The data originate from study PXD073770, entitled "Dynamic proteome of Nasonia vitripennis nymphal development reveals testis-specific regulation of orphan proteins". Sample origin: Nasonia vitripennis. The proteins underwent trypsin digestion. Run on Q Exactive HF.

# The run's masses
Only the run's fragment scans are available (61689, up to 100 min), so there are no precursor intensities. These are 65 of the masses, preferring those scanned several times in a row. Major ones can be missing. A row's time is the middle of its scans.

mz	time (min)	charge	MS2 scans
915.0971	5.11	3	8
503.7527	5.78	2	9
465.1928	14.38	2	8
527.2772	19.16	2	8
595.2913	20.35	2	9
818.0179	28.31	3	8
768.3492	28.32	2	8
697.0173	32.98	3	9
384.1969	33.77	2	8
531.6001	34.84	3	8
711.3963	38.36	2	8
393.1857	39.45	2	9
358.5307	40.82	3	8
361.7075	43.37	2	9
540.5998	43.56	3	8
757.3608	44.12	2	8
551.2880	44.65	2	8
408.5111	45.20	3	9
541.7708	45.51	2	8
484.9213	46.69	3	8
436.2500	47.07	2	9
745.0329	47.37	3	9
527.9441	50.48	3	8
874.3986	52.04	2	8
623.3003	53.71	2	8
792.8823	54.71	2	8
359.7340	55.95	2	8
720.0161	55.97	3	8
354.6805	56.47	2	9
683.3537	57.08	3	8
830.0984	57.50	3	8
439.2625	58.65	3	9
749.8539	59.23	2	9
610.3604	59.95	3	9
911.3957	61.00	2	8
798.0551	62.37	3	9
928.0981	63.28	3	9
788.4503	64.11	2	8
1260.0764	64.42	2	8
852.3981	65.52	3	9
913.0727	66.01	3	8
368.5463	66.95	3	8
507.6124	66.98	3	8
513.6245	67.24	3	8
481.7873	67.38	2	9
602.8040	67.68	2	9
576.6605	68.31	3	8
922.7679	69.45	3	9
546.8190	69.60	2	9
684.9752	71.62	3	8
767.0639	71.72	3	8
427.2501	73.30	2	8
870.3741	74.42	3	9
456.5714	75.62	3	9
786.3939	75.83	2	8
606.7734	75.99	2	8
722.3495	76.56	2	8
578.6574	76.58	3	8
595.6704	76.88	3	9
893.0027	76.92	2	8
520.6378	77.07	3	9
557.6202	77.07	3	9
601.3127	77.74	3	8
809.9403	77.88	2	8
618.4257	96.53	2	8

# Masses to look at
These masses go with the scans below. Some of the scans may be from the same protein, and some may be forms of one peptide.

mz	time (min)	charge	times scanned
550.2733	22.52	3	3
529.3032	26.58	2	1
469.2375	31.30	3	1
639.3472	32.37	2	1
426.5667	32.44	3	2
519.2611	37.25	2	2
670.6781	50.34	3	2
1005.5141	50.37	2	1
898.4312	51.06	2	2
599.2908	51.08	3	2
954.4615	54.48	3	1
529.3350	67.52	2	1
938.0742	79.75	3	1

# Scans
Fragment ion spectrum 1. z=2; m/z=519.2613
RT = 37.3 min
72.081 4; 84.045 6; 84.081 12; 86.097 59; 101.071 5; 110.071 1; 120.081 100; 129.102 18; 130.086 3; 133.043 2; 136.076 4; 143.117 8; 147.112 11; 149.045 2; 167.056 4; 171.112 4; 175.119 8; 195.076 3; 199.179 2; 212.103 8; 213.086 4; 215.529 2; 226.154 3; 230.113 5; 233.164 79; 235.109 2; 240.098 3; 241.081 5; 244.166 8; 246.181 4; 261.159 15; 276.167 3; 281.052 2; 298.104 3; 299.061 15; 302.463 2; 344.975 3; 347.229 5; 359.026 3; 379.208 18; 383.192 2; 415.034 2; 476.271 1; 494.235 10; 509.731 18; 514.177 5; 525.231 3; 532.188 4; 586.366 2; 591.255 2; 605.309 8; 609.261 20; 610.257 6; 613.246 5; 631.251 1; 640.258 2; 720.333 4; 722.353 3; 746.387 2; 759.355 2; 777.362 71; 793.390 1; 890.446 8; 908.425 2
Peak labels: 147.112 is y1 +K, 246.181 is y2 +V, 347.229 is y3 +T, 476.271 is y4 +E, 605.309 is y5 +E, 720.333 is y6 +D, 777.362 is y7 +G, 890.446 is y8 +L, 261.159 is b2 +FL, 129.102 is y1-H2O, 130.086 is y1-NH3, 759.355 is y7-H2O, 233.164 is a2, 143.117 is internal-LG-CO, 171.112 is internal-LG, 72.081 is V immonium, 84.045 is E-H2O immonium, 84.081 is K-NH3 immonium, 86.097 is L/I immonium, 120.081 is F immonium
Top hit: FLGDEETVK (prob. 99%)
Source protein: Phosphoglycerate mutase (A0A7M7G4Q8)

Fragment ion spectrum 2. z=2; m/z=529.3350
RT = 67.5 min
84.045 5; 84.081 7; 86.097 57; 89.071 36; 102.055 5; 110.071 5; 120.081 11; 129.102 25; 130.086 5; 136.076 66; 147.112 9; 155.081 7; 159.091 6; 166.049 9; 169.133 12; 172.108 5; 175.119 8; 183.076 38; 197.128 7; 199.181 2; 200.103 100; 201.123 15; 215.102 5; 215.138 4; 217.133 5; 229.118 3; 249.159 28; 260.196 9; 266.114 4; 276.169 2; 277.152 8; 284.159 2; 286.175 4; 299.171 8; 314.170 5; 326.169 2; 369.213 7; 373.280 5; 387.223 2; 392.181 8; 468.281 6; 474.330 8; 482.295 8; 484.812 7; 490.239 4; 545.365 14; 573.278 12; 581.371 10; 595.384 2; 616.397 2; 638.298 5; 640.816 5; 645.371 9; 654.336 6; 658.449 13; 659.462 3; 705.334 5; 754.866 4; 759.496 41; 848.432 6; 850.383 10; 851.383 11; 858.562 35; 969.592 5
Peak labels: 147.112 is y1 +K, 260.196 is y2 +L, 373.280 is y3 +I, 474.330 is y4 +T, 545.365 is y5 +A, 658.449 is y6 +L, 759.496 is y7 +T, 858.562 is y8 +V, 200.103 is b2 +AQ, 299.171 is b3 +V, 129.102 is y1-H2O, 130.086 is y1-NH3, 969.592 is y9-NH3, 484.812 is y9-H2O++, 183.076 is b2-NH3, 172.108 is a2, 197.128 is internal-TL-H2O, 201.123 is internal-VT, 215.138 is internal-TL, 286.175 is internal-TLA, 387.223 is internal-TLAT, 84.045 is Q-NH3 immonium, 84.081 is K-NH3 immonium, 86.097 is L/I immonium
Top hit: AQVTLATILK (prob. 99%)
Source protein: Phosphoglycerate mutase (A0A7M7G4Q8)

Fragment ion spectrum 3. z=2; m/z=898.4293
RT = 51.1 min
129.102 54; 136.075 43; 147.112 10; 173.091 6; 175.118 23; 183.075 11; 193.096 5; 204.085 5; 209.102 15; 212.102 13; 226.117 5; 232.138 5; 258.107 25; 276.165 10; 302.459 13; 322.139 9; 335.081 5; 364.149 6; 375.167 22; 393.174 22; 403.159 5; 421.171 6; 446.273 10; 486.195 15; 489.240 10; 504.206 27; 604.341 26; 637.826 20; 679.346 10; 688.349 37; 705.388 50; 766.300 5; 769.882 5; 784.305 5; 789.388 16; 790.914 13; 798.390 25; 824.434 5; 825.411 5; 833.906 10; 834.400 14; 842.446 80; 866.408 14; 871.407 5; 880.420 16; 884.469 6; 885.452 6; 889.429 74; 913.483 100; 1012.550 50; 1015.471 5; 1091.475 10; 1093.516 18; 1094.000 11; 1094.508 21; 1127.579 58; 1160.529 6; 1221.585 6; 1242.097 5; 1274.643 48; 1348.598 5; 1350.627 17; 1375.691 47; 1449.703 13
Peak labels: 175.118 is y1 +R, 276.165 is y2 +T, 604.341 is y5 +SQL, 705.388 is y6 +T, 842.446 is y7 +H, 913.483 is y8 +A, 1012.550 is y9 +V, 1127.579 is y10 +D, 1274.643 is y11 +F, 637.826 is y11++, 1375.691 is y12 +T, 688.349 is y12++, 769.882 is y13++ +Y, 798.390 is y14++ +G, 833.906 is y15++ +A, 258.107 is b3 +EAG, 421.171 is b4 +Y, 784.305 is b7 +TFD, 1091.475 is b10 +VAH, 824.434 is y7-H2O, 825.411 is y7-NH3, 679.346 is y12-H2O++, 789.388 is y14-H2O++, 183.075 is b2-H2O, 403.159 is b4-H2O, 504.206 is b5-H2O, 766.300 is b7-H2O, 173.091 is a2, 393.174 is a4, 889.429 is precursor-H2O++, 209.102 is internal-AH, 322.139 is internal-GYT, 364.149 is internal-TFD, 136.075 is Y immonium, 834.400 is y15++ isotope
Top hit: EAGYTFDVAHTSQLTR (prob. 90%)
Source protein: Phosphoglycerate mutase (A0A7M7G4Q8)

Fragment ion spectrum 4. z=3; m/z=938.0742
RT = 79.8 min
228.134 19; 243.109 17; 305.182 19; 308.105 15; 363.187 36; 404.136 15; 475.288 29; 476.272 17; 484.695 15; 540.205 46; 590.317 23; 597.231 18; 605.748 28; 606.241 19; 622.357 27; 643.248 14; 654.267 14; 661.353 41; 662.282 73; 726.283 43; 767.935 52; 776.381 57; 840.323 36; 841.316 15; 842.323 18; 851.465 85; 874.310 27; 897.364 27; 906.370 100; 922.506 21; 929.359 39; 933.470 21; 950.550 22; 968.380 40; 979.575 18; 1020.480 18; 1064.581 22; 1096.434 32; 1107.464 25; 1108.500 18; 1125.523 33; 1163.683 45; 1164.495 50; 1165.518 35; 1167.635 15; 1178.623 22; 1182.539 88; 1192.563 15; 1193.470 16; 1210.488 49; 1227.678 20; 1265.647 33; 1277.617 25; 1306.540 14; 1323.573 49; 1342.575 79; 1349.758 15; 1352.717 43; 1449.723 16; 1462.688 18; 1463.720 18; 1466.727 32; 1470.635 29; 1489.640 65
Peak labels: 363.187 is y3 +SEK, 476.272 is y4 +L, 590.317 is y5 +N, 661.353 is y6 +A, 776.381 is y7 +D, 1125.523 is y9 +WY, 1182.539 is y10 +G, 1342.575 is y11 +C(+57.02), 1489.640 is y12 +F, 540.205 is b5, 726.283 is b6 +W, 840.323 is b7 +N, 968.380 is b8 +Q, 484.695 is b8++, 1096.434 is b9 +Q, 1210.488 is b10 +N, 605.748 is b10++, 1323.573 is b11 +L, 662.282 is b11++, 1470.635 is b12 +F, 1108.500 is y9-NH3, 1165.518 is y10-NH3, 1193.470 is b10-NH3, 597.231 is b10-NH3++, 1306.540 is b11-NH3, 228.134 is internal-NL, 243.109 is internal-NQ, 308.105 is internal-FC(+57.02), 404.136 is internal-C(+57.02)GW
Top hit: HGESEWNQQNLFC(+57.02)GWYDANLSEK (prob. 99%)
Source protein: Phosphoglycerate mutase (A0A7M7G4Q8)

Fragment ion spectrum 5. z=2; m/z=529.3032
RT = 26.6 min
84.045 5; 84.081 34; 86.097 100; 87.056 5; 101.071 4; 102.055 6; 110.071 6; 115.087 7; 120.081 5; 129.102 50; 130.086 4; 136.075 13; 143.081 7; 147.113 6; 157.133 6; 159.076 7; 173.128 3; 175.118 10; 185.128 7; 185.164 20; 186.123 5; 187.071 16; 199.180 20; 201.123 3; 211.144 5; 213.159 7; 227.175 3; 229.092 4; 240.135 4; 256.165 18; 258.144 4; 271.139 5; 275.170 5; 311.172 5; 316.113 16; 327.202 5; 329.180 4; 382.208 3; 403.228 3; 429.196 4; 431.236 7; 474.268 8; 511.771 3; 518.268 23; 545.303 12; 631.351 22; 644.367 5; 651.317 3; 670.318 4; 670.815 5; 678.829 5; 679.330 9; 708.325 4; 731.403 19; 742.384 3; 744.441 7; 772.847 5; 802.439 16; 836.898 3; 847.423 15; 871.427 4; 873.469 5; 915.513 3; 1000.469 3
Peak labels: 275.170 is y3 +GKA, 403.228 is y4 +Q, 474.268 is y5 +A, 545.303 is y6 +A, 644.367 is y7 +V, 731.403 is y8 +S, 802.439 is y9 +A, 915.513 is y10 +I, 143.081 is b2 +AA, 256.165 is b3 +I, 327.202 is b4 +A, 201.123 is y2-NH3, 258.144 is y3-NH3, 115.087 is a2, 271.139 is internal-AAQ, 329.180 is internal-ASVA, 84.045 is Q-NH3 immonium, 84.081 is K-NH3 immonium, 86.097 is L/I immonium, 101.071 is Q immonium
Top hit: AAIASVAAQGKA (prob. 99%)
Source protein: Phosphoglycerate mutase (A0A7M7G4Q8)

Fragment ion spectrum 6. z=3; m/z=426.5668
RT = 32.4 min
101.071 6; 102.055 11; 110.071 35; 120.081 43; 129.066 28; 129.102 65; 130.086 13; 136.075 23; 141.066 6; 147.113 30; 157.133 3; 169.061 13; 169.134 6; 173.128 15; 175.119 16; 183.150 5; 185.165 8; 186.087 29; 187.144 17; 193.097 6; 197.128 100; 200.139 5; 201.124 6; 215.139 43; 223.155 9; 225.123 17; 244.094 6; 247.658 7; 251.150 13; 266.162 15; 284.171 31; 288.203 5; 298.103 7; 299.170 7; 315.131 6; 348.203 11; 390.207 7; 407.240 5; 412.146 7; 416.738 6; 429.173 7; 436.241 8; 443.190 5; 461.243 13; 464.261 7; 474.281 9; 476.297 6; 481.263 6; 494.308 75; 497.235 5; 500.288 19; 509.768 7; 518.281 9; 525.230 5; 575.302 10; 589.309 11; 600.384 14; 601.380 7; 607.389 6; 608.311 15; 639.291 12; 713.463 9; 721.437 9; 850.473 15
Peak labels: 147.113 is y1 +K, 284.171 is y2 +H, 494.308 is y4 +PI, 247.658 is y4++, 607.389 is y5 +I, 721.437 is y6 +N, 850.473 is y7 +E, 518.281 is y9++ +GQ, 129.102 is y1-H2O, 130.086 is y1-NH3, 266.162 is y2-H2O, 476.297 is y4-H2O, 416.738 is y7-H2O++, 481.263 is y8-NH3++, 509.768 is y9-NH3++, 225.123 is b2-H2O, 102.055 is a1, 215.139 is a2, 299.170 is internal-IGQ, 315.131 is internal-GQE, 348.203 is internal-PIH, 429.173 is internal-GQEN, 101.071 is Q immonium, 110.071 is H immonium
Top hit: EIGQENIPIHK (prob. 99%)
Source protein: Phosphoglycerate mutase (A0A7M7G4Q8)

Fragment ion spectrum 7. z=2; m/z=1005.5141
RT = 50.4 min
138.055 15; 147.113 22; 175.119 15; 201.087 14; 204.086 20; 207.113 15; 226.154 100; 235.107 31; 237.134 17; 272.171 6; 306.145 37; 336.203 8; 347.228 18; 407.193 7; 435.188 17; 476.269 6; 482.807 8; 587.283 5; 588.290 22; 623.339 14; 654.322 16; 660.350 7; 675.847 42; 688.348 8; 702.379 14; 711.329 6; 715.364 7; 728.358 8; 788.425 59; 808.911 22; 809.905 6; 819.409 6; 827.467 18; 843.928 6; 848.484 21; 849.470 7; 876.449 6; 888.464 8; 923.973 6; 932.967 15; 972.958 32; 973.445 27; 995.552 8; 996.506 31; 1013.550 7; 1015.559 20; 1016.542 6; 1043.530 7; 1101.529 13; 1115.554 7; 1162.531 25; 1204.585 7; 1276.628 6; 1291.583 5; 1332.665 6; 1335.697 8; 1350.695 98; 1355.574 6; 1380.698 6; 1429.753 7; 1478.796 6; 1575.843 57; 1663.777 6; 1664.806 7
Peak labels: 147.113 is y1 +K, 347.228 is y3 +SL, 476.269 is y4 +E, 623.339 is y5 +F, 848.484 is y7 +PK, 995.552 is y8 +F, 1350.695 is y11 +PEE, 675.847 is y11++, 1478.796 is y12 +K, 1575.843 is y13 +P, 788.425 is y13++, 888.464 is y15++ +AE, 923.973 is y16++ +A, 235.107 is b2 +YA, 306.145 is b3 +A, 435.188 is b4 +E, 1162.531 is b10, 1663.777 is b14, 1332.665 is y11-H2O, 843.928 is y14-H2O++, 207.113 is a2, 407.193 is a4, 996.506 is precursor-H2O++, 201.087 is internal-AE, 226.154 is internal-PK, 702.379 is internal-PKFESL, 728.358 is internal-PKPEEF
Top hit: YAAEPKPEEFPKFESLK (prob. 99%)
Source protein: Phosphoglycerate mutase (A0A7M7G4Q8)

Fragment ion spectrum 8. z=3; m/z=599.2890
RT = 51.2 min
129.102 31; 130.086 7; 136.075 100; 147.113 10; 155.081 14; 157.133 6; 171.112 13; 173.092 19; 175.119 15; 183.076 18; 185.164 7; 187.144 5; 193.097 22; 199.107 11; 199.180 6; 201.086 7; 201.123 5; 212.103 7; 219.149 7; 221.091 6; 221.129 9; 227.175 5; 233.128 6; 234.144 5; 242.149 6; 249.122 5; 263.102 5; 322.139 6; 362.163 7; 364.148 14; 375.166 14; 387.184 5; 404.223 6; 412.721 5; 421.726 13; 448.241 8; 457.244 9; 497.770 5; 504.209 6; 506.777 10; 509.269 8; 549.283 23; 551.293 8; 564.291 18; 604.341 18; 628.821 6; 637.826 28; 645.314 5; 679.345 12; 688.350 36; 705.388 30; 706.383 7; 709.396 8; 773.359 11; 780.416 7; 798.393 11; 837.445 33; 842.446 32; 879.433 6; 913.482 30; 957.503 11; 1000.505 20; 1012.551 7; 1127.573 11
The same neutral mass as scan 3, in a different charge state and at about the same time. Recurring here: scan 3's y6, y7, y8, y9, y10, y11++, y12++ and y14++.
Peak labels: 175.119 is y1 +R, 604.341 is y5, 705.388 is y6 +T, 842.446 is y7 +H, 421.726 is y7++, 913.482 is y8 +A, 457.244 is y8++, 1012.551 is y9 +V, 506.777 is y9++, 1127.573 is y10 +D, 564.291 is y10++, 637.826 is y11++ +F, 688.350 is y12++ +T, 798.393 is y14++ +GY, 201.086 is b2 +EA, 412.721 is y7-H2O++, 448.241 is y8-H2O++, 497.770 is y9-H2O++, 628.821 is y11-H2O++, 679.345 is y12-H2O++, 183.076 is b2-H2O, 504.209 is b5-H2O, 173.092 is a2, 171.112 is internal-VA, 193.097 is internal-GY-CO, 221.091 is internal-GY, 221.129 is internal-TF-CO, 242.149 is internal-QL, 249.122 is internal-TF, 263.102 is internal-FD, 322.139 is internal-GYT, 364.148 is internal-TFD, 136.075 is Y immonium
Top hit: EAGYTFDVAHTSQLTR (prob. 90%)
Source protein: Phosphoglycerate mutase (A0A7M7G4Q8)

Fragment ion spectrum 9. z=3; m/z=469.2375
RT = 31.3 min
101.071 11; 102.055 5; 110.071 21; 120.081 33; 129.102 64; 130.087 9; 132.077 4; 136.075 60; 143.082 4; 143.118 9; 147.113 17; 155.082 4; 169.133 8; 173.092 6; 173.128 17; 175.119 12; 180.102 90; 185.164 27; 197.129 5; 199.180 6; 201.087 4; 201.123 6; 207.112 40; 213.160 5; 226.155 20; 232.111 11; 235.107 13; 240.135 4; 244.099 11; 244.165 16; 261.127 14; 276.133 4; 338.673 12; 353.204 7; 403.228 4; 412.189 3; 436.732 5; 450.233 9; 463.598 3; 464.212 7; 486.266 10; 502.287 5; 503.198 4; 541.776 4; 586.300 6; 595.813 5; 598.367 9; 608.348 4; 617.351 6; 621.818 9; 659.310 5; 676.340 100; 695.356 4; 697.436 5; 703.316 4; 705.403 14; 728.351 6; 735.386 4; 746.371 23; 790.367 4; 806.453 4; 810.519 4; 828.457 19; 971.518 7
Relative to scan 7, the neutral mass is about 604.32 Da lighter. Shared peaks include scan 7's b2 and y1. Shifted by that mass, divided by the ion's charge: scan 7's y7 to 244.165 (y2 here), y11 to 746.371 (y6 here), y13 to 971.518 (y8 here), y13++ to 486.266 (y8++ here), y15++ to 586.300 (y10++ here).
Peak labels: 147.113 is y1 +K, 244.165 is y2 +P, 746.371 is y6, 971.518 is y8 +PK, 486.266 is y8++, 586.300 is y10++ +AE, 621.818 is y11++ +A, 235.107 is b2 +YA, 129.102 is y1-H2O, 130.087 is y1-NH3, 226.155 is y2-H2O, 728.351 is y6-H2O, 541.776 is y9-H2O++, 207.112 is a2, 102.055 is E immonium, 120.081 is F immonium, 136.075 is Y immonium
Top hit: YAAEPKPEEFPK (prob. 99%)
Source protein: Phosphoglycerate mutase (A0A7M7G4Q8)

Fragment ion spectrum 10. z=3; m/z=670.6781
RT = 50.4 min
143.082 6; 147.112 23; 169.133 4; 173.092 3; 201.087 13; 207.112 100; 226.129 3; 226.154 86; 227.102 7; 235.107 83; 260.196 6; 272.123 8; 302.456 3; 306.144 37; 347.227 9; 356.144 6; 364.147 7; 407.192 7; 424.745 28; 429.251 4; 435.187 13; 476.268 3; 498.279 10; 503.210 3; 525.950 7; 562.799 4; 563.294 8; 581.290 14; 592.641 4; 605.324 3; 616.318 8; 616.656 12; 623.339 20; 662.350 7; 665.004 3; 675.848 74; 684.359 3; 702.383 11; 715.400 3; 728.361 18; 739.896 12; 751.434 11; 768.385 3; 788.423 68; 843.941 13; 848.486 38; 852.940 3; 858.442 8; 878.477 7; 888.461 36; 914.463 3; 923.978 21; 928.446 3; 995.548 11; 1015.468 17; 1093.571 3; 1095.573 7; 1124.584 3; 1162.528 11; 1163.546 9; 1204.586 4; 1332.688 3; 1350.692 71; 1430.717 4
The same neutral mass as scan 7, at another charge and at about the same time. The peaks in common include that scan's y5, y7, y8, y11, y11++, y13++, y15++ and y16++.
Peak labels: 147.112 is y1 +K, 260.196 is y2 +L, 347.227 is y3 +S, 476.268 is y4 +E, 623.339 is y5 +F, 751.434 is y6 +K, 848.486 is y7 +P, 424.745 is y7++, 995.548 is y8 +F, 498.279 is y8++, 1124.584 is y9 +E, 562.799 is y9++, 1350.692 is y11 +PE, 675.848 is y11++, 739.896 is y12++ +K, 788.423 is y13++ +P, 852.940 is y14++ +E, 888.461 is y15++ +A, 592.641 is y15+++, 923.978 is y16++ +A, 616.318 is y16+++, 235.107 is b2 +YA, 306.144 is b3 +A, 435.187 is b4 +E, 1015.468 is b9, 1162.528 is b10 +F, 605.324 is y5-H2O, 1332.688 is y11-H2O, 843.941 is y14-H2O++, 207.112 is a2, 407.192 is a4, 665.004 is precursor-NH3+++, 143.082 is internal-AA, 173.092 is internal-AE-CO, 201.087 is internal-AE, 226.154 is internal-PK, 227.102 is internal-EP, 272.123 is internal-AAE, 356.144 is internal-PEE, 364.147 is internal-FES, 503.210 is internal-PEEF, 581.290 is internal-PKPEE, 702.383 is internal-PKFESL, 728.361 is internal-PKPEEF, 616.656 is y16+++ isotope
Top hit: YAAEPKPEEFPKFESLK (prob. 99%)
Source protein: Phosphoglycerate mutase (A0A7M7G4Q8)

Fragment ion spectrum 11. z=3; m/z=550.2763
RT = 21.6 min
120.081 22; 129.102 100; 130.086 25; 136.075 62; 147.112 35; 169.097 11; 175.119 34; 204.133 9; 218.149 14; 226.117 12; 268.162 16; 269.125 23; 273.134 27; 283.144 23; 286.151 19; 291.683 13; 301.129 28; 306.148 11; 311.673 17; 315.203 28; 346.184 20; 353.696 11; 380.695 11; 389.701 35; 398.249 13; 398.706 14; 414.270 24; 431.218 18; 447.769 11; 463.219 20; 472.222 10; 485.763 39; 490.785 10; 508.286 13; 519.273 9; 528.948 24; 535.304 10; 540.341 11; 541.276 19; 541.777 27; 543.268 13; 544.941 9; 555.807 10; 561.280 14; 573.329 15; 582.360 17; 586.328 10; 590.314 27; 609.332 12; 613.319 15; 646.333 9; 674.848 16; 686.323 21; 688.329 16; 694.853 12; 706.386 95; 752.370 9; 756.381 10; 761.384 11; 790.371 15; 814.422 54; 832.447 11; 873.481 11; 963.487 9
Peak labels: 147.112 is y1 +K, 218.149 is y2 +A, 519.273 is y5 +ETA, 590.314 is y6 +A, 832.447 is y8 +NK, 963.487 is y9 +M, 561.280 is y11++ +TG, 646.333 is y13++ +GL, 674.848 is y14++ +G, 756.381 is y15++ +Y, 301.129 is b2 +HY, 686.323 is b7, 129.102 is y1-H2O, 130.086 is y1-NH3, 306.148 is b6-H2O++, 273.134 is a2, 136.075 is Y immonium
Top hit: HYGGLTGMNKAETAAK (prob. 99%)
Source protein: Phosphoglycerate mutase (A0A7M7G4Q8)
Another precursor seems to contribute: RIQHSSSM(+15.99)PTFSVR [z=3] - 175.119 is y1, 398.249 is b3, 508.286 is y4, 535.304 is b4, 609.332 is y5, 706.386 is y6

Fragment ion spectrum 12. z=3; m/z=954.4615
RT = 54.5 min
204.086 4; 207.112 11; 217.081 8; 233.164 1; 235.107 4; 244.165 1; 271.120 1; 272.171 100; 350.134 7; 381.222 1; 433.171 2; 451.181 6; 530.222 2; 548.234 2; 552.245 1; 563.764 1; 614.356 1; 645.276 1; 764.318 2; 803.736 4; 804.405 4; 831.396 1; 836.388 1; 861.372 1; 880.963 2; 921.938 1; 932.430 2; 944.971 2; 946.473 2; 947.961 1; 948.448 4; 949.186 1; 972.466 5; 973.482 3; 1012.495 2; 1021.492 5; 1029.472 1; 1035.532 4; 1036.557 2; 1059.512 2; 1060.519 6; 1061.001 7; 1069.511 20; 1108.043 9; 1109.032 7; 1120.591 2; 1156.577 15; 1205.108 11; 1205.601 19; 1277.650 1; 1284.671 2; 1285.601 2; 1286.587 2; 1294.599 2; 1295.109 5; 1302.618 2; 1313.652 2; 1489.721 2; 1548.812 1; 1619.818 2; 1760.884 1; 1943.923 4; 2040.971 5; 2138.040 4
Peak labels: 272.171 is y2 +PR, 614.356 is y5 +VKD, 1120.591 is y9, 1548.812 is y12 +HKY, 1760.884 is y14 +PD, 880.963 is y14++, 1059.512 is y17++ +PME, 1108.043 is y18++ +P, 1156.577 is y19++ +P, 1205.108 is y20++ +P, 235.107 is b2 +SF, 350.134 is b3 +D, 451.181 is b4 +T, 548.234 is b5 +P, 645.276 is b6 +P, 1294.599 is b22++, 433.171 is b4-H2O, 530.222 is b5-H2O, 861.372 is b15-H2O++, 1285.601 is b22-H2O++, 207.112 is a2, 217.081 is internal-DT, 552.245 is internal-PPPME, 1205.601 is y20++ isotope, 1295.109 is b22++ isotope
Top hit: SFDTPPPPMEPDHKYYETIVKDPR via the M+2 peak (prob. 90%)
Source protein: Phosphoglycerate mutase (A0A7M7G4Q8)

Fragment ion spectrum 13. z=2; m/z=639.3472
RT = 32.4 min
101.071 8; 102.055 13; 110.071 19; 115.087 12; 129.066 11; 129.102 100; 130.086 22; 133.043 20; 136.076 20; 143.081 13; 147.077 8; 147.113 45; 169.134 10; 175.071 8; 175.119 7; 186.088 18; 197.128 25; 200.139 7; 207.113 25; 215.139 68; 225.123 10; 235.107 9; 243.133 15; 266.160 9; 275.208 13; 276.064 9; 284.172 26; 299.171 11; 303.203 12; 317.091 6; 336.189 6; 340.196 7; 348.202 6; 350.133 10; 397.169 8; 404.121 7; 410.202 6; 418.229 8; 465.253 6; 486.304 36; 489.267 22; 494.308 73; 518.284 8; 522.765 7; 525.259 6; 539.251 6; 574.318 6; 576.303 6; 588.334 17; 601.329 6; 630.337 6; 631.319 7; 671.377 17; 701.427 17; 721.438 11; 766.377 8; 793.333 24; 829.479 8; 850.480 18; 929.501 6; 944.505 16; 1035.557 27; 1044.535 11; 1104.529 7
Same neutral mass as scan 6, at another charge and at about the same time. Shared peaks include scan 6's y1, y2, y4, y6, y7 and y9++.
Peak labels: 147.113 is y1 +K, 284.172 is y2 +H, 494.308 is y4 +PI, 721.438 is y6 +NI, 850.480 is y7 +E, 1035.557 is y9 +GQ, 518.284 is y9++, 243.133 is b2 +EI, 129.102 is y1-H2O, 130.086 is y1-NH3, 266.160 is y2-H2O, 225.123 is b2-H2O, 410.202 is b4-H2O, 539.251 is b5-H2O, 766.377 is b7-H2O, 102.055 is a1, 215.139 is a2, 630.337 is precursor-H2O++, 299.171 is internal-IGQ, 348.202 is internal-PIH, 101.071 is Q immonium, 110.071 is H immonium
Top hit: EIGQENIPIHK (prob. 99%)
Source protein: Phosphoglycerate mutase (A0A7M7G4Q8)

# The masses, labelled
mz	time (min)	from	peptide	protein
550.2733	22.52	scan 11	HYGGLTGMNKAETAAK	Phosphoglycerate mutase (A0A7M7G4Q8)
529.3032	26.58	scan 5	AAIASVAAQGKA	Phosphoglycerate mutase (A0A7M7G4Q8)
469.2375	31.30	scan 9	YAAEPKPEEFPK	Phosphoglycerate mutase (A0A7M7G4Q8)
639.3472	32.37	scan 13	EIGQENIPIHK	Phosphoglycerate mutase (A0A7M7G4Q8)
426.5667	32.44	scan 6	EIGQENIPIHK	Phosphoglycerate mutase (A0A7M7G4Q8)
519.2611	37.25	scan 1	FLGDEETVK	Phosphoglycerate mutase (A0A7M7G4Q8)
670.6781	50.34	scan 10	YAAEPKPEEFPKFESLK	Phosphoglycerate mutase (A0A7M7G4Q8)
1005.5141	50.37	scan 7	YAAEPKPEEFPKFESLK	Phosphoglycerate mutase (A0A7M7G4Q8)
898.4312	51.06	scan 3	EAGYTFDVAHTSQLTR	Phosphoglycerate mutase (A0A7M7G4Q8)
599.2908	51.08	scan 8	EAGYTFDVAHTSQLTR	Phosphoglycerate mutase (A0A7M7G4Q8)
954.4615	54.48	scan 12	SFDTPPPPMEPDHKYYETIVKDPR via the M+2 peak	Phosphoglycerate mutase (A0A7M7G4Q8)
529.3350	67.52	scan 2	AQVTLATILK	Phosphoglycerate mutase (A0A7M7G4Q8)
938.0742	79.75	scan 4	HGESEWNQQNLFC(+57.02)GWYDANLSEK	Phosphoglycerate mutase (A0A7M7G4Q8)

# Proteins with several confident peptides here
- Scans 1, 2, 3, 4, 5, 6, 7, 8, 9, 10, 11, 12 and 13: 10 peptides of Phosphoglycerate mutase (A0A7M7G4Q8). These scans cover residues 11-33, 47-83, 91-106, 118-158 and 233-253 of its 254 residues.